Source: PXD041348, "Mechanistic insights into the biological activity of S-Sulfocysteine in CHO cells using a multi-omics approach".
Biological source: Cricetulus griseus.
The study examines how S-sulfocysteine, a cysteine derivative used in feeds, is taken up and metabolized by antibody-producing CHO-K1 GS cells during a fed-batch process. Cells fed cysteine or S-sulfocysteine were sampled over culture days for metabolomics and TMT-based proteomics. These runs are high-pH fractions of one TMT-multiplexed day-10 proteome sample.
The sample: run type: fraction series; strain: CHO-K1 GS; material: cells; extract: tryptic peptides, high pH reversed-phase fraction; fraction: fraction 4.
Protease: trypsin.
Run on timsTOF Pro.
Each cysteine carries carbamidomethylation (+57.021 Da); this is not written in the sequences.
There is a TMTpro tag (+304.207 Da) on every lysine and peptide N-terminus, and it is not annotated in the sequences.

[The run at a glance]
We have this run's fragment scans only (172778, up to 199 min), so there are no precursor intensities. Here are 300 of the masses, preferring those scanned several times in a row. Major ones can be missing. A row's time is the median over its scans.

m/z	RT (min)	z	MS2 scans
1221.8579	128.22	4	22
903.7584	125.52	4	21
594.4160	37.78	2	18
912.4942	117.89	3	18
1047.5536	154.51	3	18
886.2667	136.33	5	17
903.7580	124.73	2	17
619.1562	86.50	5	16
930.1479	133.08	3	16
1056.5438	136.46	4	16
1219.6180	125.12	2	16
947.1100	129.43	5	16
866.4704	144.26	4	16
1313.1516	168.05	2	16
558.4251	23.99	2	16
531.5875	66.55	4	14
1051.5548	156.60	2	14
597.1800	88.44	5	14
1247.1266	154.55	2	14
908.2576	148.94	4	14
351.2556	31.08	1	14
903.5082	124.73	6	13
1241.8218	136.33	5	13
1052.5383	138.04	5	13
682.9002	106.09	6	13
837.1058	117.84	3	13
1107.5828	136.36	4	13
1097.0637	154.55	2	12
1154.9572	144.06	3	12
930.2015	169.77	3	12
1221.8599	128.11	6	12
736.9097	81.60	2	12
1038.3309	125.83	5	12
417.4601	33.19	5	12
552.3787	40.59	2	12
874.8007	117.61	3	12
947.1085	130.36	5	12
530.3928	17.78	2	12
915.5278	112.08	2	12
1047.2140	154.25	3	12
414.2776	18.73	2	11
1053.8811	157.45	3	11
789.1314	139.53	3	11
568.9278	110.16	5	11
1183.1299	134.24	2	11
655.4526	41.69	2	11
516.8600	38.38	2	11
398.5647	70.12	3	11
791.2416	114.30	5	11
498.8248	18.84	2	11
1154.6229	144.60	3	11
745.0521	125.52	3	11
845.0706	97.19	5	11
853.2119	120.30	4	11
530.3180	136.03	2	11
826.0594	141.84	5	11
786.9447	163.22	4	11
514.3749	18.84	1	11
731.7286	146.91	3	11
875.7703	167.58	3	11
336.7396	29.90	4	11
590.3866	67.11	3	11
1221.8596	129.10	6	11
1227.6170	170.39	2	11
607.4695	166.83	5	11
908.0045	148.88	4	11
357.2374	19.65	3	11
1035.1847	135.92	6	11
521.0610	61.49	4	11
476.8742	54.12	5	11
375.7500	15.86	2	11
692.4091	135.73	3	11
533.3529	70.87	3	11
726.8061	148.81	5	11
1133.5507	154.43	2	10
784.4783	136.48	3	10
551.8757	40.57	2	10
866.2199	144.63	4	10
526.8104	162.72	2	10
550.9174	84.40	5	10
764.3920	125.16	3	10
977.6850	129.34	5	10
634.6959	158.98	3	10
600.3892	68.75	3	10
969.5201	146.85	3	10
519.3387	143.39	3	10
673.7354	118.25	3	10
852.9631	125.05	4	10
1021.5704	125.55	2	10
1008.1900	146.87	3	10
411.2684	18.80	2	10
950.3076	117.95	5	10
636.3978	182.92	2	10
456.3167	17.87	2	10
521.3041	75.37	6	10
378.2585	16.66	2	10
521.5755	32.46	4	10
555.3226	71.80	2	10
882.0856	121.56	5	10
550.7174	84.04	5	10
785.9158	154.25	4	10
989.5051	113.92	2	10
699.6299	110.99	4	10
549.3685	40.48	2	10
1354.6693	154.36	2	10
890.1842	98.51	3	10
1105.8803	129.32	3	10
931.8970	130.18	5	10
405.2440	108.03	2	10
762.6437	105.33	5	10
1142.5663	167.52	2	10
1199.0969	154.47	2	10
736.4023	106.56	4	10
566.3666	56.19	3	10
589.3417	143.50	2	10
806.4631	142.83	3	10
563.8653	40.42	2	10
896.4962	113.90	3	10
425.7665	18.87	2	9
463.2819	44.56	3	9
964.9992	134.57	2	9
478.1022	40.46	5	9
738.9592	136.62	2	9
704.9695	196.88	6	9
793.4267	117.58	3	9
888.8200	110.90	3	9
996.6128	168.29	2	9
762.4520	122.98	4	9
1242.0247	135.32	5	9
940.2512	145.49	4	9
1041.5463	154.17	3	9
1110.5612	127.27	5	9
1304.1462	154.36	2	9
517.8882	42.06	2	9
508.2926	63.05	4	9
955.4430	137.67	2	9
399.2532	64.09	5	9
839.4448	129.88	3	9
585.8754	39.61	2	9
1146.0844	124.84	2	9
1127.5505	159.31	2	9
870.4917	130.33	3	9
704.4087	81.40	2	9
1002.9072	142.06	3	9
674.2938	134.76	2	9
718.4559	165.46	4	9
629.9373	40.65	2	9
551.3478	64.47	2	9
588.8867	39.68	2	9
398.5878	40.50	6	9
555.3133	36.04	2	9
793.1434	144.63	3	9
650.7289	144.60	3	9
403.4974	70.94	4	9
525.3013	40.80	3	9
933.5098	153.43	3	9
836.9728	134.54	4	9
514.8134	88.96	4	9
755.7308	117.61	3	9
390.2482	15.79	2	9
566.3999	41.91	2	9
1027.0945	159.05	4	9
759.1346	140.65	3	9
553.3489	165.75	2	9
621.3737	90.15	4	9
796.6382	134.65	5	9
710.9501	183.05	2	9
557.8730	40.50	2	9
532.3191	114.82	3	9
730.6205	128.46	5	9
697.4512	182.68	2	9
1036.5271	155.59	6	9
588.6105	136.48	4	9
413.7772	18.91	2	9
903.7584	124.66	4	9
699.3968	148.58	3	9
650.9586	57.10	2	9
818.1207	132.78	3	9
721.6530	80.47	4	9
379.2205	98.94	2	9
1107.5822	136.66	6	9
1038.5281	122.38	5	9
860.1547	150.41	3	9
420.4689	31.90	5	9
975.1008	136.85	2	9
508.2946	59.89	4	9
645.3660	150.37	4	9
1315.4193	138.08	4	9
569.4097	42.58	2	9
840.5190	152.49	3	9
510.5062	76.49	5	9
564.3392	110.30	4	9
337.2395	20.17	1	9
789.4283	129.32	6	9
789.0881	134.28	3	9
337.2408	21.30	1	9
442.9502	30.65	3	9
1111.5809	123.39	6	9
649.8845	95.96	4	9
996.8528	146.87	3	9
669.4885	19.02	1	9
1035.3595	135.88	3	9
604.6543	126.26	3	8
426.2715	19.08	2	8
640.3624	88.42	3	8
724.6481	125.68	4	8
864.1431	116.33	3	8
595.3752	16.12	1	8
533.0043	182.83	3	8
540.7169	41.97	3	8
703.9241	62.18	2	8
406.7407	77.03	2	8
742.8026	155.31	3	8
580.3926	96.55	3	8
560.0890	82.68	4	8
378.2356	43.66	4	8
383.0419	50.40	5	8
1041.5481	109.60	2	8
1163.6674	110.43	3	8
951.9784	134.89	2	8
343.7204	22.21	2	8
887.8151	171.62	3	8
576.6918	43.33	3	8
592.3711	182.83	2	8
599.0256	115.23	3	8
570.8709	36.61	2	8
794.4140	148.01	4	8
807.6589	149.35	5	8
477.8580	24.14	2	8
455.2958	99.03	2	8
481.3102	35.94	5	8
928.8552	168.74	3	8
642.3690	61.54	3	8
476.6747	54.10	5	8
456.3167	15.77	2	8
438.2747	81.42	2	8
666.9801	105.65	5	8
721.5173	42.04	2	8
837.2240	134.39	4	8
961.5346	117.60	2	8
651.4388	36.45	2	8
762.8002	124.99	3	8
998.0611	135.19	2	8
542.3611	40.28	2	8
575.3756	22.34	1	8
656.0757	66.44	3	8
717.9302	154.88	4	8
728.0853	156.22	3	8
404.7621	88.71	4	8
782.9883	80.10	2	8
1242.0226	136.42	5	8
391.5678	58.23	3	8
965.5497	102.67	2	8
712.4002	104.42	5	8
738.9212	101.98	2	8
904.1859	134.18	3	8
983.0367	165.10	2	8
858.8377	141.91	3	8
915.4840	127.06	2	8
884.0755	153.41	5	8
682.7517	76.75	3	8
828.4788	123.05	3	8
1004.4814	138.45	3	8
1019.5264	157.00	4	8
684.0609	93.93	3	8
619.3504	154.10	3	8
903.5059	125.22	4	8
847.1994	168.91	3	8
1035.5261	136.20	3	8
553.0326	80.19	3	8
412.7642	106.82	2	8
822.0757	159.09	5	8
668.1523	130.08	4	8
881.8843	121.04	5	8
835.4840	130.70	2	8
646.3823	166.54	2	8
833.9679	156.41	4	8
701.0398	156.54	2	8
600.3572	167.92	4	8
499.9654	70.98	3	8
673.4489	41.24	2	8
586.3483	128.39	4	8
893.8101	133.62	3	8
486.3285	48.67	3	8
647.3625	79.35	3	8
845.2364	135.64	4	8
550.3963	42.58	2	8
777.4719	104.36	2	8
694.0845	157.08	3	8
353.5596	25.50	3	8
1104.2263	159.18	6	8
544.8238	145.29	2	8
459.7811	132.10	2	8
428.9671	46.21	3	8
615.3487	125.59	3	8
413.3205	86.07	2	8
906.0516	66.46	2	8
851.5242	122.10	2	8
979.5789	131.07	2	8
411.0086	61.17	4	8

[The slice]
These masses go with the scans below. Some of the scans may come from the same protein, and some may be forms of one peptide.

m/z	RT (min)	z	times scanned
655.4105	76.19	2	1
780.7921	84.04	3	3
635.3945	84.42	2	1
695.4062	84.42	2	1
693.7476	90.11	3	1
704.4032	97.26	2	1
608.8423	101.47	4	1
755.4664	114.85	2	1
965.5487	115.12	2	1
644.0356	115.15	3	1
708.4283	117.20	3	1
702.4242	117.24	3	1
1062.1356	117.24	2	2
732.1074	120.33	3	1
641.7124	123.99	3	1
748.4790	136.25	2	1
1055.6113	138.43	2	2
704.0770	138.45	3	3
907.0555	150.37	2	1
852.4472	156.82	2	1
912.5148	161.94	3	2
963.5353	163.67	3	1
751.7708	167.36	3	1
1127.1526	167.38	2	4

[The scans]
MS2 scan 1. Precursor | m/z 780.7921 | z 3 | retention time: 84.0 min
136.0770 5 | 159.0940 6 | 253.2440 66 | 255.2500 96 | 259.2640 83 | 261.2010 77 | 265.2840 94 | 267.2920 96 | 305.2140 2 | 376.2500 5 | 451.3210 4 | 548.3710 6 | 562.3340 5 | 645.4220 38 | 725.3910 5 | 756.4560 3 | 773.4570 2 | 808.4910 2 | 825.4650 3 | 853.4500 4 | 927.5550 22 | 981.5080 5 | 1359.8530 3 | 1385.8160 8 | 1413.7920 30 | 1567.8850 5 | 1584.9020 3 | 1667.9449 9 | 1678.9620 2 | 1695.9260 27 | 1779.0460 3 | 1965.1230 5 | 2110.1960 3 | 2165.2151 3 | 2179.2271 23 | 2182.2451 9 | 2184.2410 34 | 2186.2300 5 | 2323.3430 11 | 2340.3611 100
Likeliest peptide: SWFQQKPGQPPK
Match confidence: very strong, 99%
Matched peaks: y1 at 451.32 | y2 at 548.37 | y3 at 645.42 | y6 at 927.56 | y7 at 1359.85 | y9++ at 808.49 | b3 at 725.39 | b4 at 853.45 | b5 at 981.51 | b8 at 1567.89 | b9 at 1695.93 | y4-NH3 at 756.46 | a9 at 1667.94 | p at 2340.36 | imm. W at 159.09 | tag ion at 305.21

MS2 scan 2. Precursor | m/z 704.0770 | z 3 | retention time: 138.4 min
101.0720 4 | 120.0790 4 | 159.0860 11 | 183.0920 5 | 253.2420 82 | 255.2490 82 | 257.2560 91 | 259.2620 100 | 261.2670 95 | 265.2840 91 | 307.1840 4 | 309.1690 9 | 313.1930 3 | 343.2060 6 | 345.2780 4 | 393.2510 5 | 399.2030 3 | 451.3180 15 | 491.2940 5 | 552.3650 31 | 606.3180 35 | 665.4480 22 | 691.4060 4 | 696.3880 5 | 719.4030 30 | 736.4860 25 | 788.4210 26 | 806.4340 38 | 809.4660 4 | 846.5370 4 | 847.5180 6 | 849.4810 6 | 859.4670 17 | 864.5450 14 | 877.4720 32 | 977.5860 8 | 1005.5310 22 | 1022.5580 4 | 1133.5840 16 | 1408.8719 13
Likeliest peptide: WDLSAQQIQALTK
Match confidence: very strong, 99%
From: Thimet oligopeptidase (Thop1, A0A9J7JTR1)
Matched peaks: y1 at 451.32 | y2 at 552.37 | y3 at 665.45 | y4 at 736.49 | y5 at 864.55 | b1 at 491.29 | b2 at 606.32 | b3 at 719.40 | b4 at 806.43 | b5 at 877.47 | b6 at 1005.53 | b7 at 1133.58 | y5-H2O at 846.54 | y5-NH3 at 847.52 | b4-H2O at 788.42 | b5-H2O at 859.47 | a3 at 691.41 | a5 at 849.48 | imm. Q at 101.07

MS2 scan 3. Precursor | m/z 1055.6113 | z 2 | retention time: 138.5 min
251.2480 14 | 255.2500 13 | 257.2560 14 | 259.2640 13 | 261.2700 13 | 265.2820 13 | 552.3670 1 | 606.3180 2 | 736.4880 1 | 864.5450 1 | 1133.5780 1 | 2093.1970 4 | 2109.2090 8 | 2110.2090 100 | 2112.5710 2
The same neutral mass as scan 2, at another charge and at about the same time. The peaks in common include scan 2's b2, b7, y2, y4 and y5.
Likeliest peptide: WDLSAQQIQALTK
Match confidence: strong, 90%
From: Thimet oligopeptidase (Thop1, A0A9J7JTR1)
Matched peaks: y2 at 552.37 | y4 at 736.49 | y5 at 864.55 | b2 at 606.32 | b7 at 1133.58 | p at 2110.21

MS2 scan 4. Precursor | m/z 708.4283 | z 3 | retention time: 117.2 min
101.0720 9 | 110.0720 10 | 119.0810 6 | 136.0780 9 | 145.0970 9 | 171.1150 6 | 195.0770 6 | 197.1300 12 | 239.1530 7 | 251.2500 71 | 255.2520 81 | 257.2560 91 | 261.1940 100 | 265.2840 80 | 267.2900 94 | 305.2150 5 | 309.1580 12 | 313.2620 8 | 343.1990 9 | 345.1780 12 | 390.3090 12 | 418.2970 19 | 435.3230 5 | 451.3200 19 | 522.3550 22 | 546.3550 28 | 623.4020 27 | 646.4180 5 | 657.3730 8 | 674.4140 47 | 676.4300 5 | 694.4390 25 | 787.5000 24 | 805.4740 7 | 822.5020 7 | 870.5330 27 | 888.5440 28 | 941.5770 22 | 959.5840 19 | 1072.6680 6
Likeliest peptide: IQQLTALGATQATAK
Match confidence: very strong, 99%
From: Prefoldin subunit 5 (Pfdn5, G3HV50)
Matched peaks: y1 at 451.32 | y2 at 522.36 | y3 at 623.40 | y4 at 694.44 | y5 at 822.50 | b1 at 418.30 | b2 at 546.36 | b3 at 674.41 | b4 at 787.50 | b5 at 888.54 | b6 at 959.58 | b7 at 1072.67 | y4-H2O at 676.43 | y5-NH3 at 805.47 | b5-H2O at 870.53 | b6-H2O at 941.58 | a3 at 646.42 | int QLT at 343.20 | imm. Q at 101.07 | tag ion at 305.22

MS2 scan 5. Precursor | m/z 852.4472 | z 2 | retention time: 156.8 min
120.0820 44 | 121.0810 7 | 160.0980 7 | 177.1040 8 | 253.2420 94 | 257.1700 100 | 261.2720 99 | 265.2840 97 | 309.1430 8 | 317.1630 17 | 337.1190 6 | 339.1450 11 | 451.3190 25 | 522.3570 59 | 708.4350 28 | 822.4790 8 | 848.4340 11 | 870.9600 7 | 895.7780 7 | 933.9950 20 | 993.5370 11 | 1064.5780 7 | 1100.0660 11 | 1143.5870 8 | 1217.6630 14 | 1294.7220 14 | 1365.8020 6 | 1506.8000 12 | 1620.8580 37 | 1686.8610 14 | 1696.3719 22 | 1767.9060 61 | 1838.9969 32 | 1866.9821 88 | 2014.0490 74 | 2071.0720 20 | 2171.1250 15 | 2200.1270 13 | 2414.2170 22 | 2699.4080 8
Likeliest peptide: not identified
Part of the spectrum fits: SGPFGQIFRPDNFVFGQSGAGNNWAK/4 at m/z 852.44, with y1 at 451.32 | y2 at 522.36 | y3 at 708.44 | y4 at 822.48 | y6 at 993.54 | y7 at 1064.58 | b9 at 1294.72 | b11 at 1506.80 | b13 at 1767.91 | b14 at 1866.98 | b15 at 2014.05 | b16 at 2071.07 | b20 at 2414.22

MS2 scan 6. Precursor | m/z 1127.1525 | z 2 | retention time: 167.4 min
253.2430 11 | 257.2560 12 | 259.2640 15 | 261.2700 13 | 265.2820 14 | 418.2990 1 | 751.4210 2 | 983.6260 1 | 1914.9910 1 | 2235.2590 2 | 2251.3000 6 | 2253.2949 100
Likeliest peptide: LAGPQLVQMFIGDGAK
Match confidence: weak, 60%
From: Proteasome (prosome, macropain) 26S subunit, ATPase 3 (Psmc3, A0A8C2QDK8), if the peptide is right
Matched peaks: y5 at 751.42 | b1 at 418.30 | b7 at 983.63 | p at 2253.29

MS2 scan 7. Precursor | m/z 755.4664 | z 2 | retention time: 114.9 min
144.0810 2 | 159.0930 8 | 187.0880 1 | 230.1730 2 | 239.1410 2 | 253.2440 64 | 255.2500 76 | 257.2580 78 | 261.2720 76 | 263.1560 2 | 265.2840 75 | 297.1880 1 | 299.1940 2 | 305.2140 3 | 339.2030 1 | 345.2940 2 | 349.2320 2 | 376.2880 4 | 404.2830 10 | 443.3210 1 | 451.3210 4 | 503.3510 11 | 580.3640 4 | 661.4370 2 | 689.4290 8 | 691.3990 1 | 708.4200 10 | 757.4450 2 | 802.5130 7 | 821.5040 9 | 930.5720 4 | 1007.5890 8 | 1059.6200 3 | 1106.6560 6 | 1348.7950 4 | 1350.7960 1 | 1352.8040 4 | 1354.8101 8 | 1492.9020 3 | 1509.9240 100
Likeliest peptide: VVWLQEK
Match confidence: very strong, 99%
From: Thimet oligopeptidase (Thop1, A0A9J7JTR1)
Matched peaks: y1 at 451.32 | y2 at 580.36 | y3 at 708.42 | y4 at 821.50 | y5 at 1007.59 | y6 at 1106.66 | b1 at 404.28 | b2 at 503.35 | b3 at 689.43 | b4 at 802.51 | b5 at 930.57 | b6 at 1059.62 | y3-NH3 at 691.40 | a1 at 376.29 | a3 at 661.44 | p at 1509.92 | imm. W at 159.09 | tag ion at 305.21

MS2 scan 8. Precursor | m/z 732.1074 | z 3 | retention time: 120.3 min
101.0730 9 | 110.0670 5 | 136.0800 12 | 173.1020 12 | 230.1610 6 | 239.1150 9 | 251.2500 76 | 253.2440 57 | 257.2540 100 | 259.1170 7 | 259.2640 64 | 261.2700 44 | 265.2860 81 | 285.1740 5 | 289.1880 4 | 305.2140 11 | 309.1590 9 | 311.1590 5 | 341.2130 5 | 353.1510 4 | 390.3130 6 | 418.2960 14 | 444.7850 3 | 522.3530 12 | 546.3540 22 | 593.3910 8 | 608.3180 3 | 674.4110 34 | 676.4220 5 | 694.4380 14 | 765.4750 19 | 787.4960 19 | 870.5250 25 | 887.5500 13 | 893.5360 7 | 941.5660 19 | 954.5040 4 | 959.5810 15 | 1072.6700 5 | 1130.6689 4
Against scan 4, the neutral mass is about 71.04 Da heavier. Shared peaks include scan 4's b1, b2, b3, b4, b6 and b7. Moved by the same mass: that scan's y1 to 522.35 (y2 here), y2 to 593.39 (y3 here), y3 to 694.44 (y4 here), y4 to 765.48 (y5 here), y5 to 893.54 (y6 here).
Likeliest peptide: IQQLTALGATQATAKA
Match confidence: very strong, 99%
From: Prefoldin subunit 5 (Pfdn5, G3HV50)
Matched peaks: y2 at 522.35 | y3 at 593.39 | y4 at 694.44 | y5 at 765.48 | y6 at 893.54 | b1 at 418.30 | b2 at 546.35 | b3 at 674.41 | b4 at 787.50 | b6 at 959.58 | b7 at 1072.67 | y4-H2O at 676.42 | b5-H2O at 870.53 | b6-H2O at 941.57 | tag ion at 305.21

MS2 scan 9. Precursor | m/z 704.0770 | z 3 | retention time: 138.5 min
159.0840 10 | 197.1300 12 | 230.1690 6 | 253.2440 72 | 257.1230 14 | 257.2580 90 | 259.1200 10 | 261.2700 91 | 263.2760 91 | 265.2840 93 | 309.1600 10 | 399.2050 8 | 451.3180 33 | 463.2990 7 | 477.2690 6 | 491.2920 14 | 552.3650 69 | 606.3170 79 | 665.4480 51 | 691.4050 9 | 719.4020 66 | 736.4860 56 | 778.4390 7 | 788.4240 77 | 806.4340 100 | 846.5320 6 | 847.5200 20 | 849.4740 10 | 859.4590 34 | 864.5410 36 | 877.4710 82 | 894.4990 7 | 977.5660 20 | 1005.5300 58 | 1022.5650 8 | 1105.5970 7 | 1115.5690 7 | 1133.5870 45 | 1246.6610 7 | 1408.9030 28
Same precursor as scan 2 and at about the same time. Shared peaks include scan 2's b5, b6, b7, y1, y2, y3, y4 and y5.
Likeliest peptide: WDLSAQQIQALTK
Match confidence: very strong, 99%
From: Thimet oligopeptidase (Thop1, A0A9J7JTR1)
Matched peaks: y1 at 451.32 | y2 at 552.37 | y3 at 665.45 | y4 at 736.49 | y5 at 864.54 | b1 at 491.29 | b2 at 606.32 | b3 at 719.40 | b4 at 806.43 | b5 at 877.47 | b6 at 1005.53 | b7 at 1133.59 | b8 at 1246.66 | y5-H2O at 846.53 | y5-NH3 at 847.52 | b4-H2O at 788.42 | b5-H2O at 859.46 | b7-H2O at 1115.57 | a1 at 463.30 | a3 at 691.41 | a4 at 778.44 | a5 at 849.47 | a7 at 1105.60 | int QQ at 257.12

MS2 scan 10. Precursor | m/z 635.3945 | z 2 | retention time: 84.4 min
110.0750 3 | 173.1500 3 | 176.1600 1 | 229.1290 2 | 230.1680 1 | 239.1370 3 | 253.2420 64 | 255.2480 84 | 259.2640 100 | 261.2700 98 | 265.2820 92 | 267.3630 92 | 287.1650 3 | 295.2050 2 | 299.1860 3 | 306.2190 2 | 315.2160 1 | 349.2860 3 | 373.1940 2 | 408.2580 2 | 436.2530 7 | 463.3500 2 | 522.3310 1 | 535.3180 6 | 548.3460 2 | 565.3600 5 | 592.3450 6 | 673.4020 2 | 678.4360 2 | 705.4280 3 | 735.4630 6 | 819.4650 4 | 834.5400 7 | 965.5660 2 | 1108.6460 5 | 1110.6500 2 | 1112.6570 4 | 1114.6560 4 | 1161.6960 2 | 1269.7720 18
Likeliest peptide: MVGIGGK
Match confidence: strong, 90%
From: Sm protein G (A0A8C2M2G5)
Matched peaks: y3 at 565.36 | y4 at 678.44 | y5 at 735.46 | y6 at 834.54 | b1 at 436.25 | b2 at 535.32 | b3 at 592.35 | b4 at 705.43 | b6 at 819.47 | y3-NH3 at 548.35 | a1 at 408.26 | p at 1269.77

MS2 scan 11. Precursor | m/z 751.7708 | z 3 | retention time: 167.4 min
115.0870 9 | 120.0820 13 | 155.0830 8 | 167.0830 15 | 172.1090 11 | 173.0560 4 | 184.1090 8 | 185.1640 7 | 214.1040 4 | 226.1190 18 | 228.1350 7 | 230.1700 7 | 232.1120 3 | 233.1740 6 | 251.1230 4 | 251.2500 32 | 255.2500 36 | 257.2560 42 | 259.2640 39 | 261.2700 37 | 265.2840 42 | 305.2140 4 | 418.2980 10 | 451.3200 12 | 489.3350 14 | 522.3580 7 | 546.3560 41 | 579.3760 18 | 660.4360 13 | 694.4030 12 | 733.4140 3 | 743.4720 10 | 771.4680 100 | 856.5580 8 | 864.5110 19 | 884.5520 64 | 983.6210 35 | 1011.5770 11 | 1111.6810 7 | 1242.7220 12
Likeliest peptide: LAGPQLVQMFIGDGAK
Match confidence: very strong, 99%
From: Proteasome (prosome, macropain) 26S subunit, ATPase 3 (Psmc3, A0A8C2QDK8)
Matched peaks: y1 at 451.32 | y2 at 522.36 | y3 at 579.38 | y4 at 694.40 | y6 at 864.51 | y7 at 1011.58 | b1 at 418.30 | b2 at 489.34 | b3 at 546.36 | b5 at 771.47 | b6 at 884.55 | b7 at 983.62 | b8 at 1111.68 | b9 at 1242.72 | y5-H2O at 733.41 | a5 at 743.47 | a6 at 856.56 | int GP at 155.08 | int GD at 173.06 | int PQ at 226.12 | int VQ at 228.14 | imm. F at 120.08 | tag ion at 305.21

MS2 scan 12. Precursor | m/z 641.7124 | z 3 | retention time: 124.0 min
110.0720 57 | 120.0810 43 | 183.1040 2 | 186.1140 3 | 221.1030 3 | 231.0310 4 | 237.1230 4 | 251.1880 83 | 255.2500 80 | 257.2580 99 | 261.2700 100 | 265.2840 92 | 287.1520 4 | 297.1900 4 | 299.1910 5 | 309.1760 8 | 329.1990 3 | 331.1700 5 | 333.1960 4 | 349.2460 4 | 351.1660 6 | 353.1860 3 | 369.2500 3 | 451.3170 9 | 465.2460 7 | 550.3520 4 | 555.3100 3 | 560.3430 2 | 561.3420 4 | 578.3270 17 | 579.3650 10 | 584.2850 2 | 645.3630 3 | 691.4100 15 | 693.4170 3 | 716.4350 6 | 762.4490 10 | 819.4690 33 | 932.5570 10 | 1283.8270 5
Likeliest peptide: CLLAGLFQHQK
Match confidence: very strong, 99%
From: Lysophosphatidic acid phosphatase type 6 (I79_004478, G3H2Q8)
Matched peaks: y1 at 451.32 | y3 at 716.44 | b1 at 465.25 | b2 at 578.33 | b3 at 691.41 | b4 at 762.45 | b5 at 819.47 | b6 at 932.56 | imm. H at 110.07 | imm. F at 120.08

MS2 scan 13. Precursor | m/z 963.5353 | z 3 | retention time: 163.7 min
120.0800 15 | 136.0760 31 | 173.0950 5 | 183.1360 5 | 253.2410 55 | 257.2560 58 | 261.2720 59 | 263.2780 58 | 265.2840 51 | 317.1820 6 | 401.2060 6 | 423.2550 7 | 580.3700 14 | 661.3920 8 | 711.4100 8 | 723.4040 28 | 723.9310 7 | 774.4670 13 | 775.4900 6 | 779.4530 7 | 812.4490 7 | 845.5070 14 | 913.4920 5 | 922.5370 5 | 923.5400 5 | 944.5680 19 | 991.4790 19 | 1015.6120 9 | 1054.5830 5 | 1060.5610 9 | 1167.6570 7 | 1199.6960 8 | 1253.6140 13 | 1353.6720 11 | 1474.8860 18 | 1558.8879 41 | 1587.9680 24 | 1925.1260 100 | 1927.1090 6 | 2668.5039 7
Likeliest peptide: ENIIAVATTNNLYIFQDKVN
Match confidence: strong, 90%
From: Serine/threonine-protein phosphatase 2A 55 kDa regulatory subunit B (I79_015996, G3HY75)
Matched peaks: y4 at 779.45 | y6 at 1054.58 | y7 at 1167.66 | b3 at 661.39 | b4 at 774.47 | b5 at 845.51 | b6 at 944.57 | b7 at 1015.61 | b12 at 1558.89 | b9-H2O at 1199.70 | imm. F at 120.08 | imm. Y at 136.08

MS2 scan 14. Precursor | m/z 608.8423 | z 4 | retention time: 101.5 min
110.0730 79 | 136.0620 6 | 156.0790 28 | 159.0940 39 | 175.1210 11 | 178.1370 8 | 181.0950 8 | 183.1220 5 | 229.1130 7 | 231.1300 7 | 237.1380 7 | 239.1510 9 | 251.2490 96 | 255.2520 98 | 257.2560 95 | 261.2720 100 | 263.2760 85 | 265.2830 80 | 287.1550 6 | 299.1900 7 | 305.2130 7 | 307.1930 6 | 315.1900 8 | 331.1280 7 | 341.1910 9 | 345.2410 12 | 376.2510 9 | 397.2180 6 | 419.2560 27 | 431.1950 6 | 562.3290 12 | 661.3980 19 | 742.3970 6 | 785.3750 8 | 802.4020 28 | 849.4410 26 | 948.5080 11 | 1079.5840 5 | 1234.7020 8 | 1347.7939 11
Likeliest peptide: NPFADVHLKPTVTNDR
Match confidence: strong, 90%
From: BAR/IMD domain-containing adapter protein 2 (I79_002368, G3GX55)
Matched peaks: y1 at 175.12 | y7 at 802.40 | y8 at 1234.70 | y9 at 1347.79 | b1 at 419.26 | b5 at 849.44 | b6 at 948.51 | y7-NH3 at 785.38 | imm. H at 110.07 | tag ion at 305.21

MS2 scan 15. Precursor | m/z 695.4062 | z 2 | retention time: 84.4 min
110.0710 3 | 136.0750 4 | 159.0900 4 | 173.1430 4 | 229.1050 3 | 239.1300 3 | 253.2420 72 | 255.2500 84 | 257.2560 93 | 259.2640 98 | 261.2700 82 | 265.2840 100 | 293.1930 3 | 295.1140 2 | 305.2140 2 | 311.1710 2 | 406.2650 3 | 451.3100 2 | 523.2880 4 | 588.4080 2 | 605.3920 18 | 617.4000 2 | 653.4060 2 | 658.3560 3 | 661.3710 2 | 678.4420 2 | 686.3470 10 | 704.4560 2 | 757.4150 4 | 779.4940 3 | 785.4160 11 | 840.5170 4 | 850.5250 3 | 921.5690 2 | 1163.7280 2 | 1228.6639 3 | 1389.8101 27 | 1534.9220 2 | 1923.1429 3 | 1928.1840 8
Likeliest peptide: not identified

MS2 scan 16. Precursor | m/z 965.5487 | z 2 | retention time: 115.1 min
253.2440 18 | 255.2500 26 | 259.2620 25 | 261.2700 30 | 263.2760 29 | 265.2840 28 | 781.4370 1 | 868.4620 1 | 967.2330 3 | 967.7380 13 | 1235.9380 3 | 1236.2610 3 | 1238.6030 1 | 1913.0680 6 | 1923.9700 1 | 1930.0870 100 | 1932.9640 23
Likeliest peptide: NAAQFLLSTNDK
Match confidence: weak, 60%
From: Serine/threonine-protein phosphatase 2A 55 kDa regulatory subunit B (I79_015996, G3HY75), if the peptide is right
Matched peaks: y4 at 781.44 | y5 at 868.46 | p at 1930.09

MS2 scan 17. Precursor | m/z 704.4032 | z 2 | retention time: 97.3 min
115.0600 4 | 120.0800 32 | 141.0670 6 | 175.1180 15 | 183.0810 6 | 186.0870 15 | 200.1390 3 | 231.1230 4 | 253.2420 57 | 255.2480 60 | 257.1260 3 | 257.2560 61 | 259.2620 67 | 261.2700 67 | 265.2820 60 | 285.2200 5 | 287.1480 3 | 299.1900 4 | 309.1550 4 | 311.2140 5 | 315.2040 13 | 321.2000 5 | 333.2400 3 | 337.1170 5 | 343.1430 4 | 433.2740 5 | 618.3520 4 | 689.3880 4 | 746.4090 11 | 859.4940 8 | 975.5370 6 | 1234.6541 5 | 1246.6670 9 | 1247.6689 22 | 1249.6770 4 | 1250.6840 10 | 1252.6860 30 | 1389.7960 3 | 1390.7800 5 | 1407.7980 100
Likeliest peptide: QANAGLFNLR
Match confidence: strong, 90%
From: Thimet oligopeptidase (Thop1, A0A9J7JTR1)
Matched peaks: y1 at 175.12 | y9 at 975.54 | b1 at 433.27 | b3 at 618.35 | b4 at 689.39 | b5 at 746.41 | b6 at 859.49 | p at 1407.80 | imm. F at 120.08

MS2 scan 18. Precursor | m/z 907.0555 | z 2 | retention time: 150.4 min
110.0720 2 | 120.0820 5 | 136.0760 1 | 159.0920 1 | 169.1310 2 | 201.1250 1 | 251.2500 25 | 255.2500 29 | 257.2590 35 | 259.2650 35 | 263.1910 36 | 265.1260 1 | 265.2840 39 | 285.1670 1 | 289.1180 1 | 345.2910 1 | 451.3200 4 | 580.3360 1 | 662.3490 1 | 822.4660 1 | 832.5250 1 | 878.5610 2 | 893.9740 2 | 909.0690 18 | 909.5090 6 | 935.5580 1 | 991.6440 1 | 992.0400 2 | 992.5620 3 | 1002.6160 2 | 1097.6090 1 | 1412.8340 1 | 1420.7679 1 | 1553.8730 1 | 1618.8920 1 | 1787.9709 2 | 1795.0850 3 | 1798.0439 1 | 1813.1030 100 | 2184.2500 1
Likeliest peptide: QFLELGSGLLK
Match confidence: strong, 90%
From: Homeostatic iron regulator (Hfe, A0A8C2MWI8)
Matched peaks: y1 at 451.32 | y6 at 878.56 | y7 at 991.64 | b2 at 580.34 | b4 at 822.47 | b5 at 935.56 | b6 at 992.56 | p at 1813.10 | imm. F at 120.08

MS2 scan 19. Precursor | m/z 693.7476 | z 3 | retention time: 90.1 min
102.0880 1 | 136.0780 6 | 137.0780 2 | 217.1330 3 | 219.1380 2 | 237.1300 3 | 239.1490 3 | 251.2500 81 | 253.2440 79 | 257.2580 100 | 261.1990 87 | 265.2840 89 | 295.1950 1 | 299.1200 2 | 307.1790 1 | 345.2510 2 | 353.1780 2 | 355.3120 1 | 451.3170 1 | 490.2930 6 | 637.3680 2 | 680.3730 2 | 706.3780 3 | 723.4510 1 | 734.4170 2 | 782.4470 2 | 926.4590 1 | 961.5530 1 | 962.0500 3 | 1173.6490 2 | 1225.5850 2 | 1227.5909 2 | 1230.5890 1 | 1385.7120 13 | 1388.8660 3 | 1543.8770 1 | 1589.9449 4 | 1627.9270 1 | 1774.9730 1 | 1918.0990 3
Likeliest peptide: GQPFYAVEKK
Match confidence: strong, 90%
From: Lipoma-preferred partner isoform X4 (Lpp, A0A9J7GVX6)
Matched peaks: y1 at 451.32 | y8 at 1589.94 | b2 at 490.29 | b4 at 734.42 | imm. Y at 136.08

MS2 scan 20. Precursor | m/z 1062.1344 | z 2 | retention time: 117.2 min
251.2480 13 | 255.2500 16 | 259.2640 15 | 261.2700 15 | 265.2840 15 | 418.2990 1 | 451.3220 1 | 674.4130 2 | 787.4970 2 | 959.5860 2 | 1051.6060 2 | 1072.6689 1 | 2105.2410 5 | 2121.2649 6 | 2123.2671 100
The same neutral mass as scan 4, at another charge and at about the same time. Shared peaks include that scan's b1, b3, b4, b6, b7 and y1.
Likeliest peptide: IQQLTALGATQATAK
Match confidence: strong, 90%
From: Prefoldin subunit 5 (Pfdn5, G3HV50)
Matched peaks: y1 at 451.32 | y8 at 1051.61 | b1 at 418.30 | b3 at 674.41 | b4 at 787.50 | b6 at 959.59 | b7 at 1072.67 | p at 2123.27

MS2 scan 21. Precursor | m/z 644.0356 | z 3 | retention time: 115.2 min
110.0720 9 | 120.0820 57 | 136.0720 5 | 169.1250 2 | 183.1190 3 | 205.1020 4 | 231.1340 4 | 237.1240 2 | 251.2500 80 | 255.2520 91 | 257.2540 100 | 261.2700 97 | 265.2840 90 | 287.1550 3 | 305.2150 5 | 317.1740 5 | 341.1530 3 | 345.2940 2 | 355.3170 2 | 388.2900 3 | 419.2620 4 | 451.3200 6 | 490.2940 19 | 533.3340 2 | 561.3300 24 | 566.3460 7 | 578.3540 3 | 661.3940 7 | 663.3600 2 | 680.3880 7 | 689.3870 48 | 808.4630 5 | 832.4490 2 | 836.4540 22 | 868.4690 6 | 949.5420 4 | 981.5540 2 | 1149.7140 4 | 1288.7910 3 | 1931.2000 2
Likeliest peptide: NAAQFLLSTNDK
Match confidence: very strong, 99%
From: Serine/threonine-protein phosphatase 2A 55 kDa regulatory subunit B (I79_015996, G3HY75)
Matched peaks: y1 at 451.32 | y2 at 566.35 | y3 at 680.39 | y5 at 868.47 | y6 at 981.55 | b2 at 490.29 | b3 at 561.33 | b4 at 689.39 | b5 at 836.45 | b6 at 949.54 | y3-NH3 at 663.36 | a3 at 533.33 | a4 at 661.39 | a5 at 808.46 | imm. F at 120.08 | tag ion at 305.22

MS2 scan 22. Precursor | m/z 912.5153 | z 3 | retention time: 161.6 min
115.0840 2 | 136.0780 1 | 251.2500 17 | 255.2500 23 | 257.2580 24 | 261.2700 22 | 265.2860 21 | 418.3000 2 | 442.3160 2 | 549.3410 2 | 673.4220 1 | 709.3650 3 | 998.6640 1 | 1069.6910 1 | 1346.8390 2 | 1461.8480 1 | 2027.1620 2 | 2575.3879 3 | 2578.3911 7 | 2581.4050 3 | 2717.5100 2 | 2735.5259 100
Likeliest peptide: LMCPQEIVDYIADKK
Match confidence: strong, 90%
From: Acyl carrier protein (Ndufab1, G3IIU8)
Matched peaks: y2++ at 442.32 | y4 at 1069.69 | y6++ at 673.42 | y12 at 2027.16 | b1 at 418.30 | b2 at 549.34 | b3 at 709.37 | p at 2735.53 | imm. Y at 136.08

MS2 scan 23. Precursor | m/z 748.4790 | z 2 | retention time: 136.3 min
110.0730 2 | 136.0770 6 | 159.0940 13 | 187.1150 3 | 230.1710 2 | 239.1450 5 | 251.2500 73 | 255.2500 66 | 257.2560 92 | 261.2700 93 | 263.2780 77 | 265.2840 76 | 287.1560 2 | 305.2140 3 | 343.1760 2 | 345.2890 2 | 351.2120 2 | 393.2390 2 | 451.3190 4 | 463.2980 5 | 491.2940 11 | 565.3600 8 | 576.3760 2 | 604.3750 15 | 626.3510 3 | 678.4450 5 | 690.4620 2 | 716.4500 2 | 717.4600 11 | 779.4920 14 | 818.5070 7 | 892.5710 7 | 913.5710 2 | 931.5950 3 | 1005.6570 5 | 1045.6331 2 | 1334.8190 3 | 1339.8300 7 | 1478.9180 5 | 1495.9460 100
Likeliest peptide: WLITLNK
Match confidence: very strong, 99%
From: Eukaryotic translation initiation factor 4E (Eif4e, A0A9J7KDQ3)
Matched peaks: y1 at 451.32 | y2 at 565.36 | y3 at 678.45 | y4 at 779.49 | y5 at 892.57 | y6 at 1005.66 | b1 at 491.29 | b2 at 604.38 | b3 at 717.46 | b4 at 818.51 | b5 at 931.60 | b6 at 1045.63 | a1 at 463.30 | a2 at 576.38 | p at 1495.95 | tag ion at 305.21

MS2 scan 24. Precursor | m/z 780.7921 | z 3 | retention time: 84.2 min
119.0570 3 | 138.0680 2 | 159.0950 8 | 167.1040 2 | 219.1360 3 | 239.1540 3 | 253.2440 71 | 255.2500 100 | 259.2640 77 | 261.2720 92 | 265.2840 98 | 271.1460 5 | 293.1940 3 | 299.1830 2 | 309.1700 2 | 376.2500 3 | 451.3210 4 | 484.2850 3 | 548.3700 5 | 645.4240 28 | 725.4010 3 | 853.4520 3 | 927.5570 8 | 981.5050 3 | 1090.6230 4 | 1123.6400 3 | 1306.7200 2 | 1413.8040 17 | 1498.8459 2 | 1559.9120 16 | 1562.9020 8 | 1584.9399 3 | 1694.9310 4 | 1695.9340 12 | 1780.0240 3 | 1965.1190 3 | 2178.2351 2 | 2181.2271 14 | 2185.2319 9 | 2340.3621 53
The same precursor as scan 1 and at about the same time. Recurring here: scan 1's b3, b4, b5, b9, y1, y2, y3 and y6.
Likeliest peptide: SWFQQKPGQPPK
Match confidence: strong, 90%
Matched peaks: y1 at 451.32 | y2 at 548.37 | y3 at 645.42 | y6 at 927.56 | b3 at 725.40 | b4 at 853.45 | b5 at 981.51 | b6 at 1413.80 | b9 at 1695.93 | p at 2340.36

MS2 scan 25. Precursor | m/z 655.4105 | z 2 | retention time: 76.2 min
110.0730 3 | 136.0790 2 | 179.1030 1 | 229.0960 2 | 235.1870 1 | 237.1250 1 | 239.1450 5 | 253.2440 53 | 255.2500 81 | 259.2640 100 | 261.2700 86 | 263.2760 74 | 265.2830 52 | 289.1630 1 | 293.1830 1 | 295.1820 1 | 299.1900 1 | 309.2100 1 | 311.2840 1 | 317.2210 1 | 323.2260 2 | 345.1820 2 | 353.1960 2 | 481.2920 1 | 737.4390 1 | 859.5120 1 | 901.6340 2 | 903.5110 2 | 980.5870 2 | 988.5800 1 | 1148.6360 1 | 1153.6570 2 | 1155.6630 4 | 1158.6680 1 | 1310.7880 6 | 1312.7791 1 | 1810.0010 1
Likeliest peptide: no confident match

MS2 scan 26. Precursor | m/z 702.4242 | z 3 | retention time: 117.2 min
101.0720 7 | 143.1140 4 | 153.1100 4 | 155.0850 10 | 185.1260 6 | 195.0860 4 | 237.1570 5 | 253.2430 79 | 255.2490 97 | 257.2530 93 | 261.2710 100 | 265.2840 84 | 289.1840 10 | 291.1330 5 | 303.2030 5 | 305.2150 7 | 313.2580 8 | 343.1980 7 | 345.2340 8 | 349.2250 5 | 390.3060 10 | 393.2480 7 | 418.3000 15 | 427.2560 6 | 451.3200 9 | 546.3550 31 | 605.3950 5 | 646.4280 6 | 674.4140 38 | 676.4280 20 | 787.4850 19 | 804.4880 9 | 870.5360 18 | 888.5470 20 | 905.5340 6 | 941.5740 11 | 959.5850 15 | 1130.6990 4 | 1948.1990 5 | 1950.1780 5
Compared with scan 20, this peptide measures about 18.00 Da lighter. Shared peaks include scan 20's b1, b3, b6 and y1.
Likeliest peptide: IQQLTALGATQAT[-18.0106]AK
Match confidence: strong, 85%
From: Prefoldin subunit 5 (Pfdn5, G3HV50)
Matched peaks: y1 at 451.32 | y3 at 605.40 | y3++ at 303.20 | y4 at 676.43 | y5 at 804.49 | y6 at 905.53 | b1 at 418.30 | b2 at 546.36 | b3 at 674.41 | b5 at 888.55 | b6 at 959.59 | b5-H2O at 870.54 | b6-H2O at 941.57 | a1 at 390.31 | a3 at 646.43 | int QLT at 343.20 | imm. Q at 101.07 | tag ion at 305.22

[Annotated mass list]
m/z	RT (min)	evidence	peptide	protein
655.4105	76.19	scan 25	no label	-
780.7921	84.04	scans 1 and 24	SWFQQKPGQPPK	-
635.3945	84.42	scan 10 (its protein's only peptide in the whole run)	MVGIGGK	Sm protein G (A0A8C2M2G5) (rests on one peptide)
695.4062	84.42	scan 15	no label	-
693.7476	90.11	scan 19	GQPFYAVEKK	Lpp
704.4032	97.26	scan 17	QANAGLFNLR	Thop1
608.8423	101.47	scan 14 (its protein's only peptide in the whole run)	NPFADVHLKPTVTNDR	BAR/IMD domain-containing adapter protein 2 (G3GX55) (rests on one peptide)
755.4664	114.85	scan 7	VVWLQEK	Thop1
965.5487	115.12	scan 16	NAAQFLLSTNDK (uncertain)	Serine/threonine-protein phosphatase 2A 55 kDa regulatory subunit B (G3HY75), if the peptide is right
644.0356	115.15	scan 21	NAAQFLLSTNDK	Serine/threonine-protein phosphatase 2A 55 kDa regulatory subunit B (G3HY75)
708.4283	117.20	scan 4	IQQLTALGATQATAK	Pfdn5
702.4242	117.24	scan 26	IQQLTALGATQAT[-18.0106]AK	Pfdn5
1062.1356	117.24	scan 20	IQQLTALGATQATAK	Pfdn5
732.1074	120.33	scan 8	IQQLTALGATQATAKA	Pfdn5
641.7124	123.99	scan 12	CLLAGLFQHQK	Lysophosphatidic acid phosphatase type 6 (G3H2Q8)
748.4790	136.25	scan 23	WLITLNK	Eif4e
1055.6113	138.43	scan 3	WDLSAQQIQALTK	Thop1
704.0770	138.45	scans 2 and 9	WDLSAQQIQALTK	Thop1
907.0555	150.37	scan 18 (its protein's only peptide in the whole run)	QFLELGSGLLK	Hfe (rests on one peptide)
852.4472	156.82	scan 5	no label	-
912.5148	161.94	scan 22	LMCPQEIVDYIADKK	Ndufab1
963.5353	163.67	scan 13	ENIIAVATTNNLYIFQDKVN	Serine/threonine-protein phosphatase 2A 55 kDa regulatory subunit B (G3HY75)
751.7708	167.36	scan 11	LAGPQLVQMFIGDGAK	Psmc3
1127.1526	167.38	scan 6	LAGPQLVQMFIGDGAK (uncertain)	Psmc3, if the peptide is right

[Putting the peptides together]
- Scans 2, 3, 7, 9 and 17: 3 peptides of Thimet oligopeptidase (Thop1, A0A9J7JTR1). These scans cover residues 26-38, 122-128 and 556-565 of its 699 residues.
- Scans 4, 8, 20 and 26: 2 peptides of Prefoldin subunit 5 (Pfdn5, G3HV50). These scans cover residues 139-154 of its 154 residues.
- Scans 13 and 21: 2 peptides of Serine/threonine-protein phosphatase 2A 55 kDa regulatory subunit B (I79_015996, G3HY75). These scans cover residues 116-127 and 438-457 of its 457 residues. Scan 16 may belong here too.